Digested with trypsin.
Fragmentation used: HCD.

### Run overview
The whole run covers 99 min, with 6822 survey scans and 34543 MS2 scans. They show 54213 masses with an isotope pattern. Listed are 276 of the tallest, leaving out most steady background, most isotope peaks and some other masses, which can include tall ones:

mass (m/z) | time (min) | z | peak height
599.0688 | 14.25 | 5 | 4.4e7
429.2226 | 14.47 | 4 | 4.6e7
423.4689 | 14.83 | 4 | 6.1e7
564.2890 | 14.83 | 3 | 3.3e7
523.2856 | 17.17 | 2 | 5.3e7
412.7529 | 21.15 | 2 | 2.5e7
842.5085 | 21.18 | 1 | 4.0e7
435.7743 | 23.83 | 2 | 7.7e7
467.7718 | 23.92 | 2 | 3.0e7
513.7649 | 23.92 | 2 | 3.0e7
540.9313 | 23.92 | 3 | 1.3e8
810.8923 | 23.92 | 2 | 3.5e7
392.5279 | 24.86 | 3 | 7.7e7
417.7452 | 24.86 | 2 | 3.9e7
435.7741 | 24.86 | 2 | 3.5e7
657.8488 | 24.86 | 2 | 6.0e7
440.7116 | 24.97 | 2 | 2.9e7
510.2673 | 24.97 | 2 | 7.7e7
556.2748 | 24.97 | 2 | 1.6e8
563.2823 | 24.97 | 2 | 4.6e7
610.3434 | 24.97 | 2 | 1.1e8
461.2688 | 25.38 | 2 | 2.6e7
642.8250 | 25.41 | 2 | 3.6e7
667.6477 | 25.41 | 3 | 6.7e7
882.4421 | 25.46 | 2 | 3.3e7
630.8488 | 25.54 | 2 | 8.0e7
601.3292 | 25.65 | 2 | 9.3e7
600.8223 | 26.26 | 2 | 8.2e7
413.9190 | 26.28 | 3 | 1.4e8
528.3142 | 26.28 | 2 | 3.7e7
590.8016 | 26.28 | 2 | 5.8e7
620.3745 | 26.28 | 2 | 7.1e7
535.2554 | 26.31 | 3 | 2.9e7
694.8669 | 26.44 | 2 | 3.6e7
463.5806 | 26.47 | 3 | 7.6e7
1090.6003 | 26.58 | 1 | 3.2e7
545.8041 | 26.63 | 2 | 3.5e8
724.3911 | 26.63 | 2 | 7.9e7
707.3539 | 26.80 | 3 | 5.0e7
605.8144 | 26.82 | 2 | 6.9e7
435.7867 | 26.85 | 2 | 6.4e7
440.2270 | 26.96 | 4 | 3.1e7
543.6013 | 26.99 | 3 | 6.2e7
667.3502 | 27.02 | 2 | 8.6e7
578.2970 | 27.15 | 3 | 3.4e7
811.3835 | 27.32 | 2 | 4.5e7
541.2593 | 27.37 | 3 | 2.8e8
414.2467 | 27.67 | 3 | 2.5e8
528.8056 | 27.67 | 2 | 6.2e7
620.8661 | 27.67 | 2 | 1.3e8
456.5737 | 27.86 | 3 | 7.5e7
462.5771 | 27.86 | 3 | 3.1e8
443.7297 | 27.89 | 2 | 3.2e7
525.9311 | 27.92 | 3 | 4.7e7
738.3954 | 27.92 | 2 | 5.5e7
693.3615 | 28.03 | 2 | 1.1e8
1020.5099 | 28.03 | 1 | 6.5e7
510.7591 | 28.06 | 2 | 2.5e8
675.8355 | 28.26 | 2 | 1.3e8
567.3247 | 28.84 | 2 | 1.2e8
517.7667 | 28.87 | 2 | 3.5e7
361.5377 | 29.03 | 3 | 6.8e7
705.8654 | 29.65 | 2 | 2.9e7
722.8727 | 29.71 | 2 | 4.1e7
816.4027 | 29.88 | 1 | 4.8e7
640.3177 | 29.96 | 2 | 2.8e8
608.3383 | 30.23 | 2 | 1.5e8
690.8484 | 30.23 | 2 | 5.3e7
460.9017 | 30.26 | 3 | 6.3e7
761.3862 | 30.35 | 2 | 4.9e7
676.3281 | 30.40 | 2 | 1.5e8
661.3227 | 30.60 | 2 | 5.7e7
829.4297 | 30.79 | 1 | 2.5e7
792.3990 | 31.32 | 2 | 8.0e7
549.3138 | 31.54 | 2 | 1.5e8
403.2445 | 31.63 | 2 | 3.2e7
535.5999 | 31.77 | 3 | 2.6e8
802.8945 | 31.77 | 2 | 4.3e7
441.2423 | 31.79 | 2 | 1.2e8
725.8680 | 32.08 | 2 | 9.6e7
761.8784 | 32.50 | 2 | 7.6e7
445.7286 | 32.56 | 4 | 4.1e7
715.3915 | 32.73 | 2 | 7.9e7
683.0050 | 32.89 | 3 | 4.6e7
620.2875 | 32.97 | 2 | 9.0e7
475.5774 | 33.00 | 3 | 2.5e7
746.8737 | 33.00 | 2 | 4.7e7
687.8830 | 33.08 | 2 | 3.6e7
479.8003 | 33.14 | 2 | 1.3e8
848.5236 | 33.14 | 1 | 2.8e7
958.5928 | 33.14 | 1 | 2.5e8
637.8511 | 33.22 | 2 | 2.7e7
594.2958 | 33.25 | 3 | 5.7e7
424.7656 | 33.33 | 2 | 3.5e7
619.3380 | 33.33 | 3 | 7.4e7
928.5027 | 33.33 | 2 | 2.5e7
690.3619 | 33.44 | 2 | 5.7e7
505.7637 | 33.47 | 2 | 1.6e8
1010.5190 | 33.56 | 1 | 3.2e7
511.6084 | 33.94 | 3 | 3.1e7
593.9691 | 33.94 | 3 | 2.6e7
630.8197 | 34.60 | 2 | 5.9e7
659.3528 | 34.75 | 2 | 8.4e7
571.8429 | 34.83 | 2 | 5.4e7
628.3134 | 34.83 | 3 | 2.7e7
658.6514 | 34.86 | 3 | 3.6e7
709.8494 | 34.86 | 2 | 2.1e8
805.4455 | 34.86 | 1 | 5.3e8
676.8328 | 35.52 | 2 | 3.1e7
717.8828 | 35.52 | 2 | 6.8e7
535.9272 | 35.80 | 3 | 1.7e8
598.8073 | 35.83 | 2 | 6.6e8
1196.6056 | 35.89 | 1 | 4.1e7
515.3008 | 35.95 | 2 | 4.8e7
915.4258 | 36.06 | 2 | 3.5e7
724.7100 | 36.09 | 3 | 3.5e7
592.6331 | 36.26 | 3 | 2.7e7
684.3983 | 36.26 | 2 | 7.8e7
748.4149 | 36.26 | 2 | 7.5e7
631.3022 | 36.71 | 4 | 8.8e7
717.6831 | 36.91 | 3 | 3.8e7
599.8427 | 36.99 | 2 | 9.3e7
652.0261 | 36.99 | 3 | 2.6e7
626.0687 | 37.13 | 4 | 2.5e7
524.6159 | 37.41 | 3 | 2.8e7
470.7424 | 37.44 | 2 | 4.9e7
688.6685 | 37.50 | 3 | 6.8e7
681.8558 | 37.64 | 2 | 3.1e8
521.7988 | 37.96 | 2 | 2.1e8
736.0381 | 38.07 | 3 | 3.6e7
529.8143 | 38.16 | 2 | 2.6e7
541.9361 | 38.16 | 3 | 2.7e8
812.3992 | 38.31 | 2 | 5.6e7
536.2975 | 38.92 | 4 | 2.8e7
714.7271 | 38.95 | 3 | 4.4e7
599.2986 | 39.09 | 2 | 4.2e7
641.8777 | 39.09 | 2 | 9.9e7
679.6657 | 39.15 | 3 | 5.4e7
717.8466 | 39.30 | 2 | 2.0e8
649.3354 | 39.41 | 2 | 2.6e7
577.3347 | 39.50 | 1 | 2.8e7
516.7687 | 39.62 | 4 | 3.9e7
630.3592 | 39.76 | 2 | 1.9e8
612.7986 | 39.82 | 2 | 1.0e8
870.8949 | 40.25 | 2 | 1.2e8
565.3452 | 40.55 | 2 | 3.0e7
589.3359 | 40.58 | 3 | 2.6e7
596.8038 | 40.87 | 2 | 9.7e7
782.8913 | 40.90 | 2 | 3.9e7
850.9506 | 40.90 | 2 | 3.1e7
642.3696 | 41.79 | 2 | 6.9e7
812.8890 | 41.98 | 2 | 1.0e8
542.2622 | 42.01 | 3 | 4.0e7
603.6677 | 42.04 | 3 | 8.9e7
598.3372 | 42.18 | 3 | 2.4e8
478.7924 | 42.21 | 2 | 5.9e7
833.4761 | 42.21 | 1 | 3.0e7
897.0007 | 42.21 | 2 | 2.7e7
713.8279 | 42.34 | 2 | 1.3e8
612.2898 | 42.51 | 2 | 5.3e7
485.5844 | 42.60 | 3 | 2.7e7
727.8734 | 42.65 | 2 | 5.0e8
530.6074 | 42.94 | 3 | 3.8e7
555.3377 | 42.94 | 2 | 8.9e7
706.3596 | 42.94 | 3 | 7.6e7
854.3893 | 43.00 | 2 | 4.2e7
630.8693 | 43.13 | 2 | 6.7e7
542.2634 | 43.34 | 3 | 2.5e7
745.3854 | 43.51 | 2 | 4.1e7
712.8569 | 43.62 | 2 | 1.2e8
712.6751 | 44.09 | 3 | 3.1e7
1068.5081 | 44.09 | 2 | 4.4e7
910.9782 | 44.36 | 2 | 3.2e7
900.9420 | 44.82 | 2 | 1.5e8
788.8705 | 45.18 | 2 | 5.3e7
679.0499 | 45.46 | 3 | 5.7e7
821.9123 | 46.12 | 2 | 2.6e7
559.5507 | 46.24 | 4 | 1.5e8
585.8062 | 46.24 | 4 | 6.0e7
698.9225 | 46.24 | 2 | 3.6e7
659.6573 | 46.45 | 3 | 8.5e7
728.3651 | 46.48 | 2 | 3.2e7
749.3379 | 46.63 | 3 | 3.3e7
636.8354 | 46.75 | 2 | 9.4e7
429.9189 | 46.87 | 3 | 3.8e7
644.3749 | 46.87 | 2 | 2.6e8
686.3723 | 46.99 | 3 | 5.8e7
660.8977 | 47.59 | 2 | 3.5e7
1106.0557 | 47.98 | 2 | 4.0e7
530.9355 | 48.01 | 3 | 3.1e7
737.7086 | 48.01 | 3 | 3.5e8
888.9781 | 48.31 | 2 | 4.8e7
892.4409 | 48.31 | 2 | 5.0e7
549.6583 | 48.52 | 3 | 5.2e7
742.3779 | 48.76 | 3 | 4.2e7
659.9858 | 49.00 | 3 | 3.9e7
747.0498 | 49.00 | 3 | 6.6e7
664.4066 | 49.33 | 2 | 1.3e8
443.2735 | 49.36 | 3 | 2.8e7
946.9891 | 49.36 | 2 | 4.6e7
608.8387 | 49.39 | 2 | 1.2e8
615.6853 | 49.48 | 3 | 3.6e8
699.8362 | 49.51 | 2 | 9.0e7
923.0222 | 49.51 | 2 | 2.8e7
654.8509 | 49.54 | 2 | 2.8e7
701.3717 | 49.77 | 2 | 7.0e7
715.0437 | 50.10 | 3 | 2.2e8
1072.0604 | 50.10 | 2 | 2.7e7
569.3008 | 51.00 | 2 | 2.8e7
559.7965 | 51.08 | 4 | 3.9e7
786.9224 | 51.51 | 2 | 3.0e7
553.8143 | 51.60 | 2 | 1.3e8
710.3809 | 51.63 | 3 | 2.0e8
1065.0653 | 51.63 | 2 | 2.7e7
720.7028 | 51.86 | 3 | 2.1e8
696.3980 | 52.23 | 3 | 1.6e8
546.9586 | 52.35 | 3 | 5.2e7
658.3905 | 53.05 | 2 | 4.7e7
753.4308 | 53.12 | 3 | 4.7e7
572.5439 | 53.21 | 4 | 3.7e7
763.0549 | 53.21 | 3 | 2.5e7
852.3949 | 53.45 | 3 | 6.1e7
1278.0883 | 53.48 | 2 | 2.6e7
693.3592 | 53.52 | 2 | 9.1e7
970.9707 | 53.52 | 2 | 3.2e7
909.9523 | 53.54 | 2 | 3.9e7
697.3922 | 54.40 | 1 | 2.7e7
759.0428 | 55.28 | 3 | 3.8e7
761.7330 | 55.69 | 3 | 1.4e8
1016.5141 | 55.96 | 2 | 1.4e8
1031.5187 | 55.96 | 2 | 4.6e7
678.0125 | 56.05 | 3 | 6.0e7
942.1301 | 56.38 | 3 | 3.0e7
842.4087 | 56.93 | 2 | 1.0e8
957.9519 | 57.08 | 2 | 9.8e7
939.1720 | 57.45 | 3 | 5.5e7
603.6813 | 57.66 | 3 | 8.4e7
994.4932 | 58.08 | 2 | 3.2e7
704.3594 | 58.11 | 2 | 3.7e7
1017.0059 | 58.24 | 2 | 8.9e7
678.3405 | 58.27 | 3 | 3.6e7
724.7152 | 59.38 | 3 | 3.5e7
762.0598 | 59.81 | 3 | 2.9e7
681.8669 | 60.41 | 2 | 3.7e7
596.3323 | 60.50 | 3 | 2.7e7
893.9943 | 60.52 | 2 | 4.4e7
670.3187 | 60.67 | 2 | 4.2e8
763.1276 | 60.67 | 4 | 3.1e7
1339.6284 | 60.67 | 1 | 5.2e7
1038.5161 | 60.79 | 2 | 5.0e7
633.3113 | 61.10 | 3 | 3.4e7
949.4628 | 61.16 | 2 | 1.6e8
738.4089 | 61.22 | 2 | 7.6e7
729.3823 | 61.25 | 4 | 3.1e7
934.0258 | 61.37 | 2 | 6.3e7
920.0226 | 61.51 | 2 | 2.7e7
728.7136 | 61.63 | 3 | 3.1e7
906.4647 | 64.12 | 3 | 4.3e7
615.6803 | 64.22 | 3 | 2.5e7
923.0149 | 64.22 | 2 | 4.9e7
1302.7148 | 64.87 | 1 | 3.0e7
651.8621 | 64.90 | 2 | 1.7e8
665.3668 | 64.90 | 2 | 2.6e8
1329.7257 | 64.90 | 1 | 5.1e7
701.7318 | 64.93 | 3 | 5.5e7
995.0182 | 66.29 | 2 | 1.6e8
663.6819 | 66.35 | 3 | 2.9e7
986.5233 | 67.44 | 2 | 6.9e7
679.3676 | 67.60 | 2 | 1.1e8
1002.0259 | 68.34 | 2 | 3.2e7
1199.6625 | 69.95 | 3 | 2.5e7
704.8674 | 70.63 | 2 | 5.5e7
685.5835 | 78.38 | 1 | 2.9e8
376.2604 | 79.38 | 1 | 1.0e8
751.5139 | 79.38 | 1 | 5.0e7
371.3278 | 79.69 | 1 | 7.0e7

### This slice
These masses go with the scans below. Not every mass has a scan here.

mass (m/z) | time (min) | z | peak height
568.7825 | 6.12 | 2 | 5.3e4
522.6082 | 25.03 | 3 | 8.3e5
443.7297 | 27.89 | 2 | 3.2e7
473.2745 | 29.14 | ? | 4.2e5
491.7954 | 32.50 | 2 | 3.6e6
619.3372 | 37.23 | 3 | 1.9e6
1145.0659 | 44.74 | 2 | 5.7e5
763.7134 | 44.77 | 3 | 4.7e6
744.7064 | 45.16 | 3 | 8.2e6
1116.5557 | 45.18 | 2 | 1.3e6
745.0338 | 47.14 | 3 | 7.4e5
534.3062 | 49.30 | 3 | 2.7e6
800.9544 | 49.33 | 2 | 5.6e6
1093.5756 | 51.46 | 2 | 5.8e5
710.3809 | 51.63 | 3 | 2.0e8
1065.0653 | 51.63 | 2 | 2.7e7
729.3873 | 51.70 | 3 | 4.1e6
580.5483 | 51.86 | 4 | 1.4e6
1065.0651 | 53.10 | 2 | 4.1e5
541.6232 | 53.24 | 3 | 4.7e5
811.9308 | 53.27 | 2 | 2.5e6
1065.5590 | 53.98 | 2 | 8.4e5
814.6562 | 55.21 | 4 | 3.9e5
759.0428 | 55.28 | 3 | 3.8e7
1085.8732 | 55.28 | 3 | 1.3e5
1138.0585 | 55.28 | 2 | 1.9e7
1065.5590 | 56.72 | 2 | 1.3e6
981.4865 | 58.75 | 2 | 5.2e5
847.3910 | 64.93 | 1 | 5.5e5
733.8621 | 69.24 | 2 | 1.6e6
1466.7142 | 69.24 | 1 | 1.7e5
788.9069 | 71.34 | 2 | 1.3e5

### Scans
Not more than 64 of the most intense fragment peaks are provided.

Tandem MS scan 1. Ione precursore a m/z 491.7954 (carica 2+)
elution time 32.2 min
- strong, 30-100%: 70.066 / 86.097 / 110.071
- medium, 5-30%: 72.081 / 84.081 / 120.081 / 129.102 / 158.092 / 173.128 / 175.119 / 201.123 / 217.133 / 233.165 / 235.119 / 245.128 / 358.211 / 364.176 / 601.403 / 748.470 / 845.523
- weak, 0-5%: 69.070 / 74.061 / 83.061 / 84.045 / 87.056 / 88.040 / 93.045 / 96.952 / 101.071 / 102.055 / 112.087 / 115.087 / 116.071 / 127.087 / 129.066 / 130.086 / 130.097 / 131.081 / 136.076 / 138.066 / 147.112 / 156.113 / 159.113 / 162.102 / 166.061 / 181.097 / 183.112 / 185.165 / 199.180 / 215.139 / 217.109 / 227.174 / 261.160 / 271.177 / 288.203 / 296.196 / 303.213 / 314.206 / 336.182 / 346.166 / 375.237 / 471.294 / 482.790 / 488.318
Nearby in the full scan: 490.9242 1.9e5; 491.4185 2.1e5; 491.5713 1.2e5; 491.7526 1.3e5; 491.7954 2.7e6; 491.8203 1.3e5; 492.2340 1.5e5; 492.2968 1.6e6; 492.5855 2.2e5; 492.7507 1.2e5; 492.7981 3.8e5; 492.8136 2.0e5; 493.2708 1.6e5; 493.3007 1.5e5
Interpretation: HPFILSIR (99%)
Marked peaks: 110.071 [immonium H]; 70.066 [immonium P]; 86.097 [immonium L/I]; 175.119 [y1]; 245.128 [internal PF]; 217.133 [internal PF-CO]; 120.081 [immonium F]; 364.176 [b3-H2O]; 235.119 [b2]; 358.211 [y3-NH3]; 173.128 [internal LS-CO]; 601.403 [y5]; 158.092 [y1-NH3]; 233.165 [internal FI-CO]; 748.470 [y6]; 201.123 [internal LS]; 845.523 [y7]; 261.160 [internal FI]; 488.318 [y4]; 112.087 [immonium R-NH3]; 271.177 [y2-NH3]; 375.237 [y3]; 296.196 [internal ILS-H2O]; 288.203 [y2]; 471.294 [y4-NH3]; 227.174 [internal IL]; 482.790 [precursor-H2O++]; 314.206 [internal ILS]; 217.109 [b2-H2O]; 199.180 [internal IL-CO]; 183.112 [internal LS-H2O]

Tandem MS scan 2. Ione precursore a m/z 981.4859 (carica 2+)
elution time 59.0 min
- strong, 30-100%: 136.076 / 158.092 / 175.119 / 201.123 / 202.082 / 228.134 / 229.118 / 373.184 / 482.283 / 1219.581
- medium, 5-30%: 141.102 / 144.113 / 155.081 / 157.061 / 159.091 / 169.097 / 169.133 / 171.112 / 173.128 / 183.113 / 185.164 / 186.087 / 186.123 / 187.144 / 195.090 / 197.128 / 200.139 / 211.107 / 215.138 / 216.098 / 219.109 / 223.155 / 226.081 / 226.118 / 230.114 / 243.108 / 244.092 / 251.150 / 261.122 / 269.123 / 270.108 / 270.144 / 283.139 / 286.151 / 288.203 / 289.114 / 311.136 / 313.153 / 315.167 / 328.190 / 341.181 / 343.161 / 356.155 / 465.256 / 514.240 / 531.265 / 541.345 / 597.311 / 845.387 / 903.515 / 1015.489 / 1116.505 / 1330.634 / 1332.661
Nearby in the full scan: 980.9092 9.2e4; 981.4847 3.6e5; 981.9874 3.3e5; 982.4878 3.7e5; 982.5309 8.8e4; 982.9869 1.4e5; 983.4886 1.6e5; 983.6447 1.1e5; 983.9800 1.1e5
Interpretation: SSNLDLLGFGINAENNQR (75%)
Marked peaks: 175.119 [y1]; 158.092 [y1-NH3]; 1219.581 [y11]; 343.161 [internal NLD]; 531.265 [y4]; 157.061 [b2-H2O]; 289.114 [b3]; 845.387 [y7]; 1332.661 [y12]; 286.151 [y2-NH3]; 1015.489 [y9]; 315.167 [internal SNL]; 514.240 [y4-NH3]; 261.122 [a3]

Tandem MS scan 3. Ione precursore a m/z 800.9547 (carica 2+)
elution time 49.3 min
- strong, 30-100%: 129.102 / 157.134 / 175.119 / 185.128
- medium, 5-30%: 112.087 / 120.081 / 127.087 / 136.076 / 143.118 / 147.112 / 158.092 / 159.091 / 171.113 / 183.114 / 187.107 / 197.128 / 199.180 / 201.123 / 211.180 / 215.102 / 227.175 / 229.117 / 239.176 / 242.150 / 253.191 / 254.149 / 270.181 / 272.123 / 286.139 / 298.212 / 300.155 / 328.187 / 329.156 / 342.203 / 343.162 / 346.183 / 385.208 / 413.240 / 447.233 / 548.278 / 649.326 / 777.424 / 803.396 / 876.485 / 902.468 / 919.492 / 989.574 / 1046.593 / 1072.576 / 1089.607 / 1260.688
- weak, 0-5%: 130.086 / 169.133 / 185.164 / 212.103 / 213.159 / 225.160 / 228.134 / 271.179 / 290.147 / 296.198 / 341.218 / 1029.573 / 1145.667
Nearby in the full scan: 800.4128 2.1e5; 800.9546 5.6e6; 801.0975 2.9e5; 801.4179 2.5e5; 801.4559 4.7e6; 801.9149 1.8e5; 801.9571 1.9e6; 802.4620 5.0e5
Interpretation: [Carbamyl]-ALLDVGLVKTTTGNR (85%)
Marked peaks: 175.119 [y1]; 1046.593 [y10]; 649.326 [y6]; 272.123 [internal DVG]; 270.181 [internal VGL]; 777.424 [y7]; 158.092 [y1-NH3]; 548.278 [y5]; 346.183 [y3]; 876.485 [y8]; 342.203 [internal LLD]; 385.208 [internal LDVG]; 112.087 [immonium R-NH3]; 447.233 [y4]; 328.187 [internal LDV]; 989.574 [y9]; 329.156 [y3-NH3]; 1260.688 [y12]; 228.134 [b2]; 1029.573 [y10-NH3]; 1145.667 [y11]; 341.218 [b3]

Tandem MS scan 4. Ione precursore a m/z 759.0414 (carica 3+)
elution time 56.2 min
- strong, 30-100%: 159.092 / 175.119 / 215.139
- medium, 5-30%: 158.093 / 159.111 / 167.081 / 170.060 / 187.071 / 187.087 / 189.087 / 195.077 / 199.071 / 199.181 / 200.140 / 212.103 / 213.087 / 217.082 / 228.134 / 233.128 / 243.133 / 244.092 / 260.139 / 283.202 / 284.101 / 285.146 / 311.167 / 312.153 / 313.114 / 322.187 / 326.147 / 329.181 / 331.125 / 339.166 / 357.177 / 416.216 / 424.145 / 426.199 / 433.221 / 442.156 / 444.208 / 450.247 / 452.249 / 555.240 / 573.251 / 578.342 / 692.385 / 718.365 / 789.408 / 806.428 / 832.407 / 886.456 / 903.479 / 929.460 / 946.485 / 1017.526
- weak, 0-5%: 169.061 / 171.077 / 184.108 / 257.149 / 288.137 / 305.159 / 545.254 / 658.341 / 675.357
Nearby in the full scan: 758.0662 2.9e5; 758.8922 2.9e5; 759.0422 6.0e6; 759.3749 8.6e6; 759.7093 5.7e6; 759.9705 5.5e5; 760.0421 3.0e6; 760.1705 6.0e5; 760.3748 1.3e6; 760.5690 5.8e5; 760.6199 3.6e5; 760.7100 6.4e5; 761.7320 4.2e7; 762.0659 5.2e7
Interpretation: no reliable match

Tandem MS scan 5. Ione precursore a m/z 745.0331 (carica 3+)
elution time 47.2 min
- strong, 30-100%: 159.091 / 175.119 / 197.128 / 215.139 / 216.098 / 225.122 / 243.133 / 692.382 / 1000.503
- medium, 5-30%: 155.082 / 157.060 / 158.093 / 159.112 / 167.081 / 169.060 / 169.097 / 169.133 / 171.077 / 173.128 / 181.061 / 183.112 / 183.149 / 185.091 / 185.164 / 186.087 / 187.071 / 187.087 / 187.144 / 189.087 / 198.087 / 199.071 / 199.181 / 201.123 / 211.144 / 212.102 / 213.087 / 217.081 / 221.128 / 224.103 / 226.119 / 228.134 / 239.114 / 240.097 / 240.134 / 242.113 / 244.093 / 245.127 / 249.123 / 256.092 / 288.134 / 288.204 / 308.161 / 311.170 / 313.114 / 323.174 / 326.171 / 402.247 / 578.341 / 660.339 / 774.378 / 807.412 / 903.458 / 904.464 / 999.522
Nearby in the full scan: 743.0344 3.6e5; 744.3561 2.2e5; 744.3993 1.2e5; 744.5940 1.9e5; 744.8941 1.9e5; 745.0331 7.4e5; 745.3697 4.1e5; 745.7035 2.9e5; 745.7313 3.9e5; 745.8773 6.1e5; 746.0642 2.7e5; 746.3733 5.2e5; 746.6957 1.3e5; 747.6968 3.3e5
Interpretation: IESEGGLIETWNPN[Deamidated]NKQFR (75%)
Marked peaks: 215.139 [a2]; 175.119 [y1]; 243.133 [b2]; 225.122 [b2-H2O]; 159.091 [immonium W]; 692.382 [y5]; 158.093 [y1-NH3]; 904.464 [y7]; 228.134 [internal GGL]; 244.093 [internal EGG]; 807.412 [y6]; 774.378 [y12++]; 578.341 [y4]

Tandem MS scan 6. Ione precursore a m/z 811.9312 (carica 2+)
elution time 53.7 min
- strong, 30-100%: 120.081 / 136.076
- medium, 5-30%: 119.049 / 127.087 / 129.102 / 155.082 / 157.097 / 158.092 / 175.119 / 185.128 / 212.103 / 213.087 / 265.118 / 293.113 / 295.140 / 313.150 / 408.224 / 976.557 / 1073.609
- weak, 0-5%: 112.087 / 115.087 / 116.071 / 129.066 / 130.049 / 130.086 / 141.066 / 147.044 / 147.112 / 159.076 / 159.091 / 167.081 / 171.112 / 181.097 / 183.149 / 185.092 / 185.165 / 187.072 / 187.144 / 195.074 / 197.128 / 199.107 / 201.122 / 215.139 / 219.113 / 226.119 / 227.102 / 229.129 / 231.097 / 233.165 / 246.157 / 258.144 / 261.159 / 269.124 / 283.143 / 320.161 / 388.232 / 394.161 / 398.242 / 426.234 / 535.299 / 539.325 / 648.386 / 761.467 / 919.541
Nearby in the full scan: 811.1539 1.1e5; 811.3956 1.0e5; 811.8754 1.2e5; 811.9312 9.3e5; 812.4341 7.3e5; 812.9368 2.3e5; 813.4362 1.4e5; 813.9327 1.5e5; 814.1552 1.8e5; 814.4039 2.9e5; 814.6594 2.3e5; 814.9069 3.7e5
Interpretation: GVYETPGGTILFAAAR (99%)
Marked peaks: 136.076 [immonium Y]; 120.081 [immonium F]; 175.119 [y1]; 129.102 [a2]; 1073.609 [y11]; 293.113 [internal YE]; 265.118 [internal YE-CO]; 313.150 [internal TPGG]; 127.087 [internal PG-CO]; 213.087 [internal ET-H2O]; 212.103 [internal PGG]; 976.557 [y10]; 155.082 [internal PG]; 158.092 [y1-NH3]; 157.097 [b2]; 233.165 [internal LF-CO]; 535.299 [y5]; 648.386 [y6]; 215.139 [internal TI]; 426.234 [internal PGGTI]; 261.159 [internal LF]; 181.097 [internal TP-H2O]; 112.087 [immonium R-NH3]; 320.161 [b3]; 761.467 [y7]; 197.128 [internal TI-H2O]; 187.144 [internal TI-CO]; 388.232 [y4]; 159.076 [internal GT]; 141.066 [internal GT-H2O]; 246.157 [y2]; 231.097 [internal ET]; 171.112 [internal TP-CO]; 919.541 [y9]; 394.161 [internal YET]; 199.107 [internal TP]; 229.129 [y2-NH3]; 219.113 [internal FA]

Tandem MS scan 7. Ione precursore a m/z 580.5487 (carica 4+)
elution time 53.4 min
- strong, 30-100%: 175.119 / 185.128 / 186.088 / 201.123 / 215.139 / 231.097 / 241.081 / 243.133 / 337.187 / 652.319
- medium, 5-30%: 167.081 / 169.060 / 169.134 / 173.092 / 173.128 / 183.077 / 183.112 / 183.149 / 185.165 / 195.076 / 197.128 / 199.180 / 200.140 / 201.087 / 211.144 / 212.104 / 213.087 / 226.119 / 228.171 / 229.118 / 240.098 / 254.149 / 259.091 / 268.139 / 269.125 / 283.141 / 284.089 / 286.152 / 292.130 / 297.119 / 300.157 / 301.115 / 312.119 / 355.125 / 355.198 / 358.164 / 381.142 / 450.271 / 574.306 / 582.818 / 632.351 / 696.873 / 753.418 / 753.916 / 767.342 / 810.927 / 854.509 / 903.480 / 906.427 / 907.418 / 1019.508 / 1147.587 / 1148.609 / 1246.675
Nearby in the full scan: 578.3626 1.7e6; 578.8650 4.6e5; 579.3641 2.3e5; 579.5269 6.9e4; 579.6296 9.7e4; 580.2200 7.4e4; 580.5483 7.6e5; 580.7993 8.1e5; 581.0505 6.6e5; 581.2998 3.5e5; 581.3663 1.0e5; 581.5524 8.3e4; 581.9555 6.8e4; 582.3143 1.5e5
Interpretation: ALEEANADLEVKIRDWYQR (99%)
Marked peaks: 175.119 [y1]; 652.319 [y4]; 185.128 [b2]; 632.351 [y9++]; 753.916 [y11++ isotope]; 753.418 [y11++]; 696.873 [y10++]; 767.342 [y5]; 286.152 [y2-NH3]; 810.927 [y12++]; 582.818 [y8++]; 1019.508 [y7-NH3]; 574.306 [y8-NH3++]; 906.427 [y6-NH3]; 301.115 [internal NAD]; 358.164 [internal DLE]; 300.157 [internal ADL]; 1246.675 [y9-NH3]

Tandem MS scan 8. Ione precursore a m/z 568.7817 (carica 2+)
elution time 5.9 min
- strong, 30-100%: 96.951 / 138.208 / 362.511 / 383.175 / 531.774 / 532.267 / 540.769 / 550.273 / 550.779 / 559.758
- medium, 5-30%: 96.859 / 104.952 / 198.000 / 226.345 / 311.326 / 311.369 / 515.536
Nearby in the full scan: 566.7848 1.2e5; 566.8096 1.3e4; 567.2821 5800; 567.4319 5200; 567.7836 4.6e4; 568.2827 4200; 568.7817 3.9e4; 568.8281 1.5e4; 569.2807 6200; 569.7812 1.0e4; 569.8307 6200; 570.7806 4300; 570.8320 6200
Interpretation: none found

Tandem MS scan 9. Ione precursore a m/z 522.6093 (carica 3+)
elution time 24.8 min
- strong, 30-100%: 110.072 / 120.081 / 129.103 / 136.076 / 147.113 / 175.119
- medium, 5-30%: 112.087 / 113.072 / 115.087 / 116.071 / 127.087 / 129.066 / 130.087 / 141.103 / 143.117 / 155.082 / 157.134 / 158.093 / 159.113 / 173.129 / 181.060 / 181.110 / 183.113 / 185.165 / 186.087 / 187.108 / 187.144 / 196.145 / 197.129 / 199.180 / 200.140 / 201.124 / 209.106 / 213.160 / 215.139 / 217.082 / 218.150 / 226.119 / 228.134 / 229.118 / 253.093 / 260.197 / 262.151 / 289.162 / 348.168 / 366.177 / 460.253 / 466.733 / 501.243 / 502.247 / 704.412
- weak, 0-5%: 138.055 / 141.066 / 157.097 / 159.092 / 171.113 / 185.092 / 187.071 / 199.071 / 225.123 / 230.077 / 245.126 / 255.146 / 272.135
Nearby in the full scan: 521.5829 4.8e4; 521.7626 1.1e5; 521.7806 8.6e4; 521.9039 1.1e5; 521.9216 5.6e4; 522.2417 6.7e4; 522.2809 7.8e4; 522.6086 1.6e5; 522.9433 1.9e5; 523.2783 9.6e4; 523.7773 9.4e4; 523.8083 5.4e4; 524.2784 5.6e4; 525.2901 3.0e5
Interpretation: HDILGSTAHATMLAK (90%)
Marked peaks: 110.072 [immonium H]; 129.103 [y1-H2O]; 147.113 [y1]; 130.087 [y1-NH3]; 253.093 [b2]; 201.124 [y2-NH3]; 348.168 [b3-H2O]; 200.140 [y2-H2O]; 366.177 [b3]; 502.247 [b10++]; 466.733 [b9++]; 218.150 [y2]

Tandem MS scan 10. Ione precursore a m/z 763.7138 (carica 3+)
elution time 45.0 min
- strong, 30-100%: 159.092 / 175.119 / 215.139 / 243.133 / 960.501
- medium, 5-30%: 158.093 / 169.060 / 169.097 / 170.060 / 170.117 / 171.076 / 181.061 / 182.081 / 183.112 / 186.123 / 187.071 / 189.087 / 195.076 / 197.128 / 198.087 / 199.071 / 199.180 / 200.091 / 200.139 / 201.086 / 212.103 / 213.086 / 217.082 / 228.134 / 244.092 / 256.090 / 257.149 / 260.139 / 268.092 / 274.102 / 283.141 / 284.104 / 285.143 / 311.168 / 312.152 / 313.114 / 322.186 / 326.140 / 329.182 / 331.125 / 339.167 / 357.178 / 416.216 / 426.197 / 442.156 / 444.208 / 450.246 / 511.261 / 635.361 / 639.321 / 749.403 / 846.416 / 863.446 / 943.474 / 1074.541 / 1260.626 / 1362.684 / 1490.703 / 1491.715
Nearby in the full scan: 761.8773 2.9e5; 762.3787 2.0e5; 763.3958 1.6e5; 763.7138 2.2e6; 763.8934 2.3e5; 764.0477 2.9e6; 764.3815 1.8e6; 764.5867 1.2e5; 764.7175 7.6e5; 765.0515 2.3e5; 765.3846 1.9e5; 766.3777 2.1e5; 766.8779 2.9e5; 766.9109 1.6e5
Interpretation: IESEGGLIETWNPNNK[Carbamidomethyl]QFR (90%)
Marked peaks: 215.139 [a2]; 960.501 [y7]; 159.092 [immonium W]; 243.133 [b2]; 175.119 [y1]; 217.082 [internal ES]; 228.134 [internal GGL]; 199.071 [internal ES-H2O]; 1074.541 [y8]; 189.087 [internal ES-CO]; 244.092 [internal EGG]; 158.093 [y1-NH3]; 322.186 [y2]; 450.246 [y3]; 943.474 [y7-NH3]; 212.103 [internal NP]; 331.125 [internal SEGG]; 187.071 [internal EG]; 312.152 [b3-H2O]; 169.060 [internal EG-H2O]; 749.403 [y5]; 511.261 [internal PNNK[Carbamidomethyl]]; 639.321 [internal PNNK[Carbamidomethyl]Q]; 357.178 [internal EGGL]; 635.361 [y4]; 1260.626 [y9]; 1491.715 [y11 isotope]; 1490.703 [y11]; 274.102 [internal SEG]; 256.090 [internal SEG-H2O]; 863.446 [y6]; 846.416 [y6-NH3]

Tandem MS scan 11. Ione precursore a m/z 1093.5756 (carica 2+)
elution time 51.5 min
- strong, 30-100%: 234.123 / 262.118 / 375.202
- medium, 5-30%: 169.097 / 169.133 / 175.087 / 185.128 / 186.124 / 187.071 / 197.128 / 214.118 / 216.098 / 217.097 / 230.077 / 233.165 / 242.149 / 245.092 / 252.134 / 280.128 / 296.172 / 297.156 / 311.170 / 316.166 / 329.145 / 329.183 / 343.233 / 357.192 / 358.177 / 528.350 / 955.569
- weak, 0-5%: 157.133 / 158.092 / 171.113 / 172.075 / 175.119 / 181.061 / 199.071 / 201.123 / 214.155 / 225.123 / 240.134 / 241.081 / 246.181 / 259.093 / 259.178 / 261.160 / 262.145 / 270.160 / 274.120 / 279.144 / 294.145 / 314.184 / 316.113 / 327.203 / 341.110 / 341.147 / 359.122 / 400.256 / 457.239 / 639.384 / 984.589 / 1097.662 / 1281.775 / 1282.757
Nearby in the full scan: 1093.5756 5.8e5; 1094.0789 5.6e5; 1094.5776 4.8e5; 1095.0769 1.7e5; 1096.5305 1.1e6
Interpretation: NFLAGEEDNVISQIQK[Carbamidomethyl]PVK (40%)
Marked peaks: 234.123 [a2]; 262.118 [b2]; 375.202 [b3]; 216.098 [internal SQ]; 343.233 [y3]; 169.133 [internal PV-CO]; 242.149 [internal QI]; 186.124 [internal NV-CO]; 197.128 [internal PV]; 230.077 [internal DN]; 357.192 [b3-H2O]; 329.183 [internal ISQ]; 528.350 [y4]; 187.071 [internal GE]; 311.170 [internal ISQ-H2O]; 358.177 [b3-NH3]; 245.092 [b2-NH3]; 185.128 [internal LA]; 233.165 [internal FL-CO]; 214.118 [internal NV]; 329.145 [internal DNV]; 314.184 [internal QK[Carbamidomethyl]]; 341.110 [internal EDN-H2O]; 259.093 [internal EE]; 246.181 [y2]; 241.081 [internal EE-H2O]; 157.133 [internal LA-CO]; 261.160 [internal FL]; 639.384 [y5-NH3]; 327.203 [internal NVI]; 984.589 [y8]; 1097.662 [y9]; 457.239 [internal SQIQ]; 214.155 [internal QI-CO]; 201.123 [internal IS]; 359.122 [internal EDN]; 316.113 [internal GEE]

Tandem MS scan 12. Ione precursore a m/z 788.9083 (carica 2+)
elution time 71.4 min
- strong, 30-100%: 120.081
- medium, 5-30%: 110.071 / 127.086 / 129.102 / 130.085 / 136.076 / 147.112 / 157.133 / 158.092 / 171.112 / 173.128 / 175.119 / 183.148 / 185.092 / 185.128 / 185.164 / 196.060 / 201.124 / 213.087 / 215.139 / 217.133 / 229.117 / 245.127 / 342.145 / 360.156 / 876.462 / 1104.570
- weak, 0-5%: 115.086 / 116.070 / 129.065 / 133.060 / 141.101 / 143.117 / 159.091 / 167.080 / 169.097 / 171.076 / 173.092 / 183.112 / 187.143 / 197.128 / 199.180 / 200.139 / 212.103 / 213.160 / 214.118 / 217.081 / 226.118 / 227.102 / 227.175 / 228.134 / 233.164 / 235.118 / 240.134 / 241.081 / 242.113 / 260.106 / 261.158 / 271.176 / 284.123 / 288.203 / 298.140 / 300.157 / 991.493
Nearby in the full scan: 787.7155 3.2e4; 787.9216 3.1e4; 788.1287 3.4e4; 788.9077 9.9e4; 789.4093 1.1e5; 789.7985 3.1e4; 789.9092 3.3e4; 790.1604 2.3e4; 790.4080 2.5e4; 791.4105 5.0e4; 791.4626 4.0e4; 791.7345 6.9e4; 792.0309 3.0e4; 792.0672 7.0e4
Interpretation: DPFLLDC[Carbamidomethyl]VSEIIR (99%)
Marked peaks: 120.081 [immonium F]; 175.119 [y1]; 213.087 [b2]; 185.092 [a2]; 360.156 [b3]; 217.133 [internal PF-CO]; 201.124 [internal LD-CO]; 876.462 [y7]; 245.127 [internal PF]; 229.117 [internal LD]; 1104.570 [y9]; 158.092 [y1-NH3]; 342.145 [b3-H2O]; 991.493 [y8]; 217.081 [internal SE]; 271.176 [y2-NH3]; 260.106 [internal C[Carbamidomethyl]V]; 227.175 [internal LL]; 199.180 [internal LL-CO]; 233.164 [internal FL-CO]; 288.203 [y2]; 261.158 [internal FL]

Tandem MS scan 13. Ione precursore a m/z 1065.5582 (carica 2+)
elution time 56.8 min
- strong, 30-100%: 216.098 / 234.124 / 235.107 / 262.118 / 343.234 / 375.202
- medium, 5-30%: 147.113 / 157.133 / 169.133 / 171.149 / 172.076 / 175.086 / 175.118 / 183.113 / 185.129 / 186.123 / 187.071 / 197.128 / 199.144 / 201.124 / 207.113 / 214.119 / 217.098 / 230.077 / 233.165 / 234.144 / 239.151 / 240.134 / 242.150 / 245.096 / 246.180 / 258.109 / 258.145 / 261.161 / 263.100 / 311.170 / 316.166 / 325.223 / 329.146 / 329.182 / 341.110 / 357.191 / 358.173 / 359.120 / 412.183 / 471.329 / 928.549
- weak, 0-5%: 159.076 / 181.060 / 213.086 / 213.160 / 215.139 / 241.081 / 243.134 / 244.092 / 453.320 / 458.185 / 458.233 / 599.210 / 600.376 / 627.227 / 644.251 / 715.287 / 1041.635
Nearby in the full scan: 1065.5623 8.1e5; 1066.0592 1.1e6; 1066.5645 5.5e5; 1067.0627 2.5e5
Interpretation: NFLAGEEDNVISQIQ[Deamidated]KPVK (90%); else NFLAGEEDNVISQ[Deamidated]IQKPVK (10%)
Marked peaks (top candidate): 234.124 [a2]; 262.118 [b2]; 343.234 [y3]; 375.202 [b3]; 147.113 [y1]; 329.182 [internal ISQ]; 471.329 [y4]; 242.150 [internal LAG]; 357.191 [b3-H2O]; 358.173 [b3-NH3]; 311.170 [internal ISQ-H2O]; 329.146 [internal DNV]; 359.120 [internal EDN]; 258.109 [internal AGE]; 246.180 [y2]; 325.223 [y3-H2O]; 928.549 [y8]; 341.110 [internal EDN-H2O]; 600.376 [y5]; 1041.635 [y9]; 458.185 [internal EDNV]; 453.320 [y4-H2O]

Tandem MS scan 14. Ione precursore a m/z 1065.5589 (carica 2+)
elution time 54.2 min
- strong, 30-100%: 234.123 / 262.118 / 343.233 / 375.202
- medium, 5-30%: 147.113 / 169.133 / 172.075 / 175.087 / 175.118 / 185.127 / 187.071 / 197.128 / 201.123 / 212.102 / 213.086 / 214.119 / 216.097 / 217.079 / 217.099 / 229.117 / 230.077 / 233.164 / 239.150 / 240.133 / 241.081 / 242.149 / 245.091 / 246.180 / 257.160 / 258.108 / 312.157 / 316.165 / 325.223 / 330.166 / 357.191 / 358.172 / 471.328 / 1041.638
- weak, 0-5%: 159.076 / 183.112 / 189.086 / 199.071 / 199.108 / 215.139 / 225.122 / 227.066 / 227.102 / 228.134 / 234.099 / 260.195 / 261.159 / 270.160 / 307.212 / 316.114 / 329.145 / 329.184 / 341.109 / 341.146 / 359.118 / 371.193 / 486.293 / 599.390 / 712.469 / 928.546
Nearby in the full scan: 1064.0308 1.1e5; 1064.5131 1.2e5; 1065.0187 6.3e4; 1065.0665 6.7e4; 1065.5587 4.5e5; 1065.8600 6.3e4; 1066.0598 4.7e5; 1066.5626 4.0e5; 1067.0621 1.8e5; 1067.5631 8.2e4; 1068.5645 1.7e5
Same precursor as scan 13, but 3 min earlier. A modification may sit on another residue here, which would move the fragments between the two sites. Shared peaks include scan 13's b2, b3, y1, y2, y3, y4 and y8.
Interpretation: NFLAGEEDNVISQ[Deamidated]IQKPVK (95%)
Marked peaks: 234.123 [a2]; 262.118 [b2]; 375.202 [b3]; 343.233 [y3]; 242.149 [internal IQ]; 169.133 [internal PV-CO]; 147.113 [y1]; 197.128 [internal PV]; 187.071 [internal GE]; 330.166 [internal ISQ[Deamidated]]; 357.191 [b3-H2O]; 471.328 [y4]; 257.160 [internal QK]; 201.123 [internal IS]; 230.077 [internal DN]; 358.172 [b3-NH3]; 246.180 [y2]; 312.157 [internal ISQ[Deamidated]-H2O]; 245.091 [b2-NH3]; 233.164 [internal FL-CO]; 325.223 [y3-H2O]; 185.127 [internal LA]; 258.108 [internal AGE]; 214.119 [internal NV]; 183.112 [internal IS-H2O]; 316.114 [internal GEE]; 359.118 [internal EDN]; 928.546 [y8]; 341.109 [internal EDN-H2O]; 712.469 [y6]; 329.145 [internal DNV]; 261.159 [internal FL]; 371.193 [internal Q[Deamidated]IQ]; 159.076 [internal GE-CO]; 599.390 [y5]

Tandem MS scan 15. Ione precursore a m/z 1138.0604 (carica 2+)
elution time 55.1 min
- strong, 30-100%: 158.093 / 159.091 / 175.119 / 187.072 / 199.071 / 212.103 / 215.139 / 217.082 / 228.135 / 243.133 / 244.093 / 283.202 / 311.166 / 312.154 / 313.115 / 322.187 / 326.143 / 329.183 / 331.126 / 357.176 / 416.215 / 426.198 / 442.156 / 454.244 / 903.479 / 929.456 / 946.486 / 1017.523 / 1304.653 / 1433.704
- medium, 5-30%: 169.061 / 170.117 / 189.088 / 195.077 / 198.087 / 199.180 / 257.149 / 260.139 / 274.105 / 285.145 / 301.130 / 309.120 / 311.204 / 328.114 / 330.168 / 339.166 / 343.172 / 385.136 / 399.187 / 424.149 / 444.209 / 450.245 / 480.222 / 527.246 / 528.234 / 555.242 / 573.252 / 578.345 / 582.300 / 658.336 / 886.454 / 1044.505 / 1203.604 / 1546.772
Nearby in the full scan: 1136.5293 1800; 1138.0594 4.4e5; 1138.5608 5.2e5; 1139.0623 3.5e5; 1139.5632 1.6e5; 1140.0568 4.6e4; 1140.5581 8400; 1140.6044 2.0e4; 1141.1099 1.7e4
Interpretation: unidentified

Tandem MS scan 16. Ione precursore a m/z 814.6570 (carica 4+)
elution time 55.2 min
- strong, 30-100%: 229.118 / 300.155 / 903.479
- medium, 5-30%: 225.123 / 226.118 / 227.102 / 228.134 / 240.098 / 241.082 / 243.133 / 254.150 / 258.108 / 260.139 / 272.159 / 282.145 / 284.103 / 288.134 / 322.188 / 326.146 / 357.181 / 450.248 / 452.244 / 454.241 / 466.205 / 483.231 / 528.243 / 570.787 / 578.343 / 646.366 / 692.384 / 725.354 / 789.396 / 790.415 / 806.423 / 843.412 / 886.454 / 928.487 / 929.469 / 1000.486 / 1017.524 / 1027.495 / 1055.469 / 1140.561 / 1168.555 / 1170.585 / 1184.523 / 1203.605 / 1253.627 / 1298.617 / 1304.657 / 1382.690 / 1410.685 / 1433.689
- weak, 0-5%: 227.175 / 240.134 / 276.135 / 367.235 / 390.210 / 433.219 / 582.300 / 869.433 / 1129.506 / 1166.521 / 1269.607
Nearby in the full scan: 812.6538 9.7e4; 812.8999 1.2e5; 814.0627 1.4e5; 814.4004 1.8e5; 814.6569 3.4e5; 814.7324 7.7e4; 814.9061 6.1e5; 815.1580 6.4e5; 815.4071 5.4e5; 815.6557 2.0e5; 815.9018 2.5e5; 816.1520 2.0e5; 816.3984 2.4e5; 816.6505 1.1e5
Interpretation: LDALEPDNRIESEGGLIETWNPNNKQFR (90%)
Marked peaks: 229.118 [b2]; 903.479 [y7]; 300.155 [b3]; 1017.524 [y8]; 243.133 [internal LE]; 1168.555 [b21-NH3++]; 1000.486 [y8-NH3]; 452.244 [y7++]; 227.102 [internal EP]; 1433.689 [y11]; 1304.657 [y10]; 725.354 [internal PDNRIE]; 886.454 [y7-NH3]; 789.396 [y6-NH3]; 272.159 [a3]; 260.139 [internal TW-CO]; 806.423 [y6]; 1203.605 [y9]; 450.248 [y3]; 322.188 [y2]; 692.384 [y5]; 326.146 [internal NPN]; 228.134 [internal GGL]; 578.343 [y4]; 282.145 [b3-H2O]; 288.134 [internal TW]; 225.123 [internal LE-H2O]; 483.231 [internal PDNR]; 454.241 [internal PNNK]; 582.300 [internal PNNKQ]; 276.135 [internal QF]; 227.175 [internal LI]; 433.219 [y3-NH3]

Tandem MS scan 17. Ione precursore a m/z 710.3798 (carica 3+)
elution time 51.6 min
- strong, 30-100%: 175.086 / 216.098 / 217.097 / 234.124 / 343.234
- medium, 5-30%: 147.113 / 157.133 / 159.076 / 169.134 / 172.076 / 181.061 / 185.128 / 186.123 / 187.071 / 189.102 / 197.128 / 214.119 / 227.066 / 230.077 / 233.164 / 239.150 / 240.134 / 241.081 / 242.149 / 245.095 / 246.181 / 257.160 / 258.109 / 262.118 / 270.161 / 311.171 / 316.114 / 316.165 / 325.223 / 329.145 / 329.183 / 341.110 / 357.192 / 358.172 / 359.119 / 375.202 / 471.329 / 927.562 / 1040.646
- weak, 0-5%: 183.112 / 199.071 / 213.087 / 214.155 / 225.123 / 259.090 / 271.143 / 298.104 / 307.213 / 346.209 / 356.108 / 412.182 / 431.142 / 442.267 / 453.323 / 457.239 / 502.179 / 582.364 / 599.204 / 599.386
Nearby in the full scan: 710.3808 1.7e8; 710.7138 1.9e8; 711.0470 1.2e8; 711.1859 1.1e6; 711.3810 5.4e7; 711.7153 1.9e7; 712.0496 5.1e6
Compared with scan 13, the neutral mass is about 0.98 Da lighter. Shared peaks include scan 13's b2, b3, y1, y2, y3 and y4. Moved by the same mass: scan 13's y5 to 599.386, y8 to 927.562, y9 to 1040.646.
Interpretation: NFLAGEEDNVISQIQKPVK (99%)
Marked peaks: 234.124 [a2]; 343.234 [y3]; 262.118 [b2]; 329.183 [internal ISQ]; 147.113 [y1]; 375.202 [b3]; 242.149 [internal LAG]; 471.329 [y4]; 311.171 [internal ISQ-H2O]; 927.562 [y8]; 341.110 [internal EDN-H2O]; 245.095 [b2-NH3]; 357.192 [b3-H2O]; 359.119 [internal EDN]; 1040.646 [y9]; 246.181 [y2]; 258.109 [internal AGE]; 329.145 [internal DNV]; 358.172 [b3-NH3]; 325.223 [y3-H2O]; 316.114 [internal GEE]; 457.239 [internal SQIQ]; 599.386 [y5]; 431.142 [internal GEED]; 582.364 [y5-NH3]; 298.104 [internal GEE-H2O]; 442.267 [internal ISQI]

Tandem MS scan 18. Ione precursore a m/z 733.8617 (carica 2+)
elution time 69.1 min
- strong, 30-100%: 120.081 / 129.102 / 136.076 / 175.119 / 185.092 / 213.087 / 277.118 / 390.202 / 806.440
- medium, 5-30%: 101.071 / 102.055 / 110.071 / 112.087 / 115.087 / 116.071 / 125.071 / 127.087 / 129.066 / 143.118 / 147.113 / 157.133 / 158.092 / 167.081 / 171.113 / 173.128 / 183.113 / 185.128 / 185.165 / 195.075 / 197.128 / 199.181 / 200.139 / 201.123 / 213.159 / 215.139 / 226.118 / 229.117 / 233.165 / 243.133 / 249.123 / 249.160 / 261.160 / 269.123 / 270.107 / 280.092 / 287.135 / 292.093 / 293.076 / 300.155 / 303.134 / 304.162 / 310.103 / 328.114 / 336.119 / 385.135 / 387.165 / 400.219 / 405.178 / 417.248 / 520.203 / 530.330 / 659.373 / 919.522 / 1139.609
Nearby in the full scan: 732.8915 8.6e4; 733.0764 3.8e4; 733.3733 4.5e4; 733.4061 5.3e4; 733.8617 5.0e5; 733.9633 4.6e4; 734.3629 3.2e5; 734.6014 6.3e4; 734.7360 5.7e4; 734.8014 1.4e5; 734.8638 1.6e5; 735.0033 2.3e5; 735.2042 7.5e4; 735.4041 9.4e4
Interpretation: DPDGYIFEILER (99%)
Marked peaks: 120.081 [immonium F]; 175.119 [y1]; 136.076 [immonium Y]; 185.092 [a2]; 213.087 [b2]; 277.118 [internal FE]; 390.202 [internal IFE]; 806.440 [y6]; 270.107 [internal PDG]; 243.133 [internal EI]; 919.522 [y7]; 328.114 [b3]; 158.092 [y1-NH3]; 530.330 [y4]; 385.135 [b4]; 261.160 [internal IF]; 215.139 [internal EI-CO]; 287.135 [y2-NH3]; 310.103 [b3-H2O]; 233.165 [internal IF-CO]; 659.373 [y5]; 1139.609 [y9]; 102.055 [immonium E]; 112.087 [immonium R-NH3]; 195.075 [b2-H2O]; 400.219 [y3-NH3]; 249.123 [internal FE-CO]; 336.119 [internal DGY]; 304.162 [y2]; 417.248 [y3]

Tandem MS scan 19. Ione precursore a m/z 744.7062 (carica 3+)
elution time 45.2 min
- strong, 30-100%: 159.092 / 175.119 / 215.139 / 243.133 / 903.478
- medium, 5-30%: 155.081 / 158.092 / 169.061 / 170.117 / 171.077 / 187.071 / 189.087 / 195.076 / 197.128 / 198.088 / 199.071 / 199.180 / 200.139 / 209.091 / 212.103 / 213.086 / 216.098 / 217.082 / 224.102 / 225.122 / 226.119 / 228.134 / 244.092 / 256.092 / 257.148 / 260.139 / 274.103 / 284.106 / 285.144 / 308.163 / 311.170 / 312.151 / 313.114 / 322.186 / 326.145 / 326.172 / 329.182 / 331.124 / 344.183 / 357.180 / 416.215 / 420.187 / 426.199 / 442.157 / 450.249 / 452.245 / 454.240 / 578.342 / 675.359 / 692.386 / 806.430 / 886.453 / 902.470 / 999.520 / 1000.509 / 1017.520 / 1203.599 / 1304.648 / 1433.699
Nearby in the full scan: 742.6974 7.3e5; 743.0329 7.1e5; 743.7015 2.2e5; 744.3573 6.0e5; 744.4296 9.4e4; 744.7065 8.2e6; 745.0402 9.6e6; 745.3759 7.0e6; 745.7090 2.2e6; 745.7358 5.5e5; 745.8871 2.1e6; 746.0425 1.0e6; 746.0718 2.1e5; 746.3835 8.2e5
Compared with scan 10, this peptide measures about 57.02 Da lighter. Shared peaks include that scan's b2, y1, y2 and y3. Shifted by that mass: that scan's y4 to 578.342, y5 to 692.386, y6 to 806.430, y7 to 903.478, y8 to 1017.520.
Interpretation: IESEGGLIETWNPNNKQFR (99%)
Marked peaks: 215.139 [a2]; 243.133 [b2]; 903.478 [y7]; 159.092 [immonium W]; 175.119 [y1]; 228.134 [internal GGL]; 225.122 [b2-H2O]; 189.087 [internal ES-CO]; 212.103 [internal NP]; 1017.520 [y8]; 217.082 [internal ES]; 199.071 [internal ES-H2O]; 1000.509 [y8-NH3]; 886.453 [y7-NH3]; 244.092 [internal EGG]; 322.186 [y2]; 331.124 [internal SEGG]; 158.092 [y1-NH3]; 1304.648 [y10]; 169.061 [internal EG-H2O]; 187.071 [internal EG]; 1203.599 [y9]; 326.172 [internal IET-H2O]; 326.145 [internal NPN]; 454.240 [internal PNNK]; 578.342 [y4]; 450.249 [y3]; 1433.699 [y11]; 312.151 [b3-H2O]; 344.183 [internal IET]; 806.430 [y6]; 692.386 [y5]; 274.103 [internal SEG]; 452.245 [y7++]; 675.359 [y5-NH3]; 256.092 [internal SEG-H2O]

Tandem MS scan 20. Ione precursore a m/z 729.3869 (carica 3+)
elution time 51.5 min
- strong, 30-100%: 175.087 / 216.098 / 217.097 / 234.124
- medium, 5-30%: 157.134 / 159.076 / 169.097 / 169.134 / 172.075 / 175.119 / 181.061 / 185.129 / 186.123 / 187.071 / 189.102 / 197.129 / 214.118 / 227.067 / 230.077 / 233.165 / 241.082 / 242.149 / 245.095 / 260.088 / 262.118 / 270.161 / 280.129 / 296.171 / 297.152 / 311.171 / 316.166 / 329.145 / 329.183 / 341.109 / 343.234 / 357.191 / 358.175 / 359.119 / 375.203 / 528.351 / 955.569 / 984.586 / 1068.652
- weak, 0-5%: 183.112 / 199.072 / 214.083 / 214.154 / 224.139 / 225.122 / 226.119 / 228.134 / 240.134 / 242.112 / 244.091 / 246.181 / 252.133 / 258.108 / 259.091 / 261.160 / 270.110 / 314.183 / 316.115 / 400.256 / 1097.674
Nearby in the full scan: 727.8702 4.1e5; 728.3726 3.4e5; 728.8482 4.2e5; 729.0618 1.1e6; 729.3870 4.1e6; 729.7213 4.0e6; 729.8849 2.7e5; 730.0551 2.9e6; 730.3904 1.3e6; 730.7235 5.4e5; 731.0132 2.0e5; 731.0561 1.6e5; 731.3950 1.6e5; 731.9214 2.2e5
Interpretation: NFLAGEEDNVISQIQK[Carbamidomethyl]PVK (40%)
Marked peaks: 234.124 [a2]; 262.118 [b2]; 343.234 [y3]; 375.203 [b3]; 329.183 [internal ISQ]; 242.149 [internal LAG]; 528.351 [y4]; 311.171 [internal ISQ-H2O]; 357.191 [b3-H2O]; 245.095 [b2-NH3]; 341.109 [internal EDN-H2O]; 358.175 [b3-NH3]; 329.145 [internal DNV]; 984.586 [y8]; 359.119 [internal EDN]; 258.108 [internal AGE]; 246.181 [y2]; 316.115 [internal GEE]; 1097.674 [y9]

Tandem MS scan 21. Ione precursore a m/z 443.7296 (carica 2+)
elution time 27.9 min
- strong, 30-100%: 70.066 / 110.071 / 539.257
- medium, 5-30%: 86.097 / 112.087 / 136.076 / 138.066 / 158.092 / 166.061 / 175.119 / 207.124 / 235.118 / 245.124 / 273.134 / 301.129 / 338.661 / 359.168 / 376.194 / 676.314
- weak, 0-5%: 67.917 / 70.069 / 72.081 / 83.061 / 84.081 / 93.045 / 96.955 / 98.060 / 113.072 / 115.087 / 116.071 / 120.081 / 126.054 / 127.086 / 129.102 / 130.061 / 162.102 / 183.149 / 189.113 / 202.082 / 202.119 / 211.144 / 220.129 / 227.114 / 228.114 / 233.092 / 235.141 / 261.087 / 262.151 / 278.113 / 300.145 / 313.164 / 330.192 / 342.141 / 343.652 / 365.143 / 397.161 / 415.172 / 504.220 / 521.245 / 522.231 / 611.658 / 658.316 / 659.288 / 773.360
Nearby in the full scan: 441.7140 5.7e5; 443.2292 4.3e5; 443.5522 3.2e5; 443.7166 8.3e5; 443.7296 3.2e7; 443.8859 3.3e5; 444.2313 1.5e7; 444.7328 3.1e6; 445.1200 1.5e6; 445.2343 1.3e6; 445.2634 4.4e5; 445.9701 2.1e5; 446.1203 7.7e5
Interpretation: LPHYNSR (99%)
Marked peaks: 110.071 [immonium H]; 70.066 [immonium P]; 539.257 [y4]; 86.097 [immonium L/I]; 338.661 [y5++]; 235.118 [internal PH]; 175.119 [y1]; 136.076 [immonium Y]; 273.134 [internal HY-CO]; 676.314 [y5]; 376.194 [y3]; 301.129 [internal HY]; 245.124 [y2-NH3]; 158.092 [y1-NH3]; 112.087 [immonium R-NH3]; 207.124 [internal PH-CO]; 359.168 [y3-NH3]; 262.151 [y2]; 278.113 [internal YN]; 183.149 [a2]; 522.231 [y4-NH3]; 330.192 [b3-H2O]; 659.288 [y5-NH3]; 202.082 [internal NS]; 415.172 [internal HYN]; 365.143 [internal YNS]; 211.144 [b2]; 521.245 [y4-H2O]

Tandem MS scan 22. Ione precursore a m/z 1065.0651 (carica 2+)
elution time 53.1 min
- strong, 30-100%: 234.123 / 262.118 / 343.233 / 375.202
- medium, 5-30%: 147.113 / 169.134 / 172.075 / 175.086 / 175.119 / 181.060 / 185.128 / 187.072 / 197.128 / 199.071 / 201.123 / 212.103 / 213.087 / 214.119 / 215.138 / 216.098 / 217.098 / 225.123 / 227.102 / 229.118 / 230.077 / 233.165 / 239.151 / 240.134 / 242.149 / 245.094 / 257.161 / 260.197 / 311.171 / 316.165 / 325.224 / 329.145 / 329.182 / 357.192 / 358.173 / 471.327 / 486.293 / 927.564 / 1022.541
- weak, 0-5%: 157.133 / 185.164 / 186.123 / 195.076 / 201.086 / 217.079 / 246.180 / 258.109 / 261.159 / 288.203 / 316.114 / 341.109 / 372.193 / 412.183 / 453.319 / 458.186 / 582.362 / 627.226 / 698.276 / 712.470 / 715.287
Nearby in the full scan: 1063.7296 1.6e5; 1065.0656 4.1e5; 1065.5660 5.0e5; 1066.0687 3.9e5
The same neutral mass as scan 17, at another charge, but 2 min later. Recurring here: scan 17's b2, b3, y1, y2, y3, y4 and y8.
Interpretation: NFLAGEEDNVISQIQKPVK (90%)
Marked peaks: 234.123 [a2]; 262.118 [b2]; 375.202 [b3]; 343.233 [y3]; 242.149 [internal LAG]; 147.113 [y1]; 329.182 [internal ISQ]; 471.327 [y4]; 311.171 [internal ISQ-H2O]; 245.094 [b2-NH3]; 358.173 [b3-NH3]; 357.192 [b3-H2O]; 329.145 [internal DNV]; 927.564 [y8]; 325.224 [y3-H2O]; 258.109 [internal AGE]; 316.114 [internal GEE]; 712.470 [y6]; 246.180 [y2]; 582.362 [y5-NH3]; 458.186 [internal EDNV]; 453.319 [y4-H2O]

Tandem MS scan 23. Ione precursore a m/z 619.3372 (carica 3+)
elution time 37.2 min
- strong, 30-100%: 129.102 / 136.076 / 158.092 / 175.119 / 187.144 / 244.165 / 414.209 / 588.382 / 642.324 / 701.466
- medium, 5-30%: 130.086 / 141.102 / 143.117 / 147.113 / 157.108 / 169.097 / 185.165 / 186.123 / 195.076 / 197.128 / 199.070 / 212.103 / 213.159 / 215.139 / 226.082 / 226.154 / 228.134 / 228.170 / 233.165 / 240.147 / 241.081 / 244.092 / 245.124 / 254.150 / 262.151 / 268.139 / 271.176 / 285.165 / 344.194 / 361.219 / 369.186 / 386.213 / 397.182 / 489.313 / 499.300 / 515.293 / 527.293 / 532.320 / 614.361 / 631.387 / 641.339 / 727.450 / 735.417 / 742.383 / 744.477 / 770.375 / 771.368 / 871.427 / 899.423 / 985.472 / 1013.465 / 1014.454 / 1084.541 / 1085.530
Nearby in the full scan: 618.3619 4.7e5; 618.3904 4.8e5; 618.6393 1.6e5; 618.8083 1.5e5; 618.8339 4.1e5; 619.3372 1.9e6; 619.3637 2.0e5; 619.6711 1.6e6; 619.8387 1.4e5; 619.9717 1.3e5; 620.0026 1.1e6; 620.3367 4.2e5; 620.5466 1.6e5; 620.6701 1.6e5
Interpretation: RQEINEENVIVK[Carbamyl]VSR (90%)
Marked peaks: 175.119 [y1]; 414.209 [b3]; 158.092 [y1-NH3]; 245.124 [y2-NH3]; 770.375 [b6]; 527.293 [b4]; 631.387 [y5]; 157.108 [y1-H2O]; 614.361 [y5-NH3]; 641.339 [b5]; 744.477 [y6]; 262.151 [y2]; 361.219 [y3]; 899.423 [b7]; 1013.465 [b8]; 386.213 [a3]; 742.383 [a6]; 285.165 [b2]; 397.182 [b3-NH3]; 871.427 [a7]; 727.450 [y6-NH3]; 268.139 [b2-NH3]; 985.472 [a8]; 532.320 [y4]; 344.194 [y3-NH3]; 515.293 [y4-NH3]; 499.300 [a4]

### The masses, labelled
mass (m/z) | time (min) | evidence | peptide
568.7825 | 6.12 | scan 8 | unassigned
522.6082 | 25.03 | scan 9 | HDILGSTAHATMLAK
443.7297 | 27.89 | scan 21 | LPHYNSR
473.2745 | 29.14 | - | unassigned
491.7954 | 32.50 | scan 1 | HPFILSIR
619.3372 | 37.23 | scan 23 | RQEINEENVIVK[Carbamyl]VSR
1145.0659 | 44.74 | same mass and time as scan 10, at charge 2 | IESEGGLIETWNPNNK[Carbamidomethyl]QFR
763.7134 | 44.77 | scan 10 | IESEGGLIETWNPNNK[Carbamidomethyl]QFR
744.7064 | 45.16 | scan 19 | IESEGGLIETWNPNNKQFR
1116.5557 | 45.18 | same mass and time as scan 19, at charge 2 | IESEGGLIETWNPNNKQFR
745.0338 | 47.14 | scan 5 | IESEGGLIETWNPN[Deamidated]NKQFR (uncertain)
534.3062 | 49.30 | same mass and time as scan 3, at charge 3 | [Carbamyl]-ALLDVGLVKTTTGNR
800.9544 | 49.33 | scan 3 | [Carbamyl]-ALLDVGLVKTTTGNR
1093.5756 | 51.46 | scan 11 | NFLAGEEDNVISQIQK[Carbamidomethyl]PVK (only a guess)
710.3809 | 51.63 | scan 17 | NFLAGEEDNVISQIQKPVK
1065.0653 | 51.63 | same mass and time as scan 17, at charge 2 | NFLAGEEDNVISQIQKPVK
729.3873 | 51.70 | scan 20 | NFLAGEEDNVISQIQK[Carbamidomethyl]PVK (only a guess)
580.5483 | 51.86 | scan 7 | ALEEANADLEVKIRDWYQR
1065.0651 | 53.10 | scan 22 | NFLAGEEDNVISQIQKPVK
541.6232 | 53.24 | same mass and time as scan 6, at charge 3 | GVYETPGGTILFAAAR
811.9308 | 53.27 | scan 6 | GVYETPGGTILFAAAR
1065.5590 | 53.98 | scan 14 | NFLAGEEDNVISQ[Deamidated]IQKPVK
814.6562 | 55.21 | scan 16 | LDALEPDNRIESEGGLIETWNPNNKQFR
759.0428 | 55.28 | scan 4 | unassigned
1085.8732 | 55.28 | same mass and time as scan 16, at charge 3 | LDALEPDNRIESEGGLIETWNPNNKQFR
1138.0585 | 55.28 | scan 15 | unassigned
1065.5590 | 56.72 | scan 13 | NFLAGEEDNVISQIQ[Deamidated]KPVK (site uncertain)
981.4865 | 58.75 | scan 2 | SSNLDLLGFGINAENNQR (uncertain)
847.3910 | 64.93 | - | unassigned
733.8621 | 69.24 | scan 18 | DPDGYIFEILER
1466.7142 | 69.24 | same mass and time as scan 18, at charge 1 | DPDGYIFEILER
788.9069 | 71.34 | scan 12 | DPFLLDC[Carbamidomethyl]VSEIIR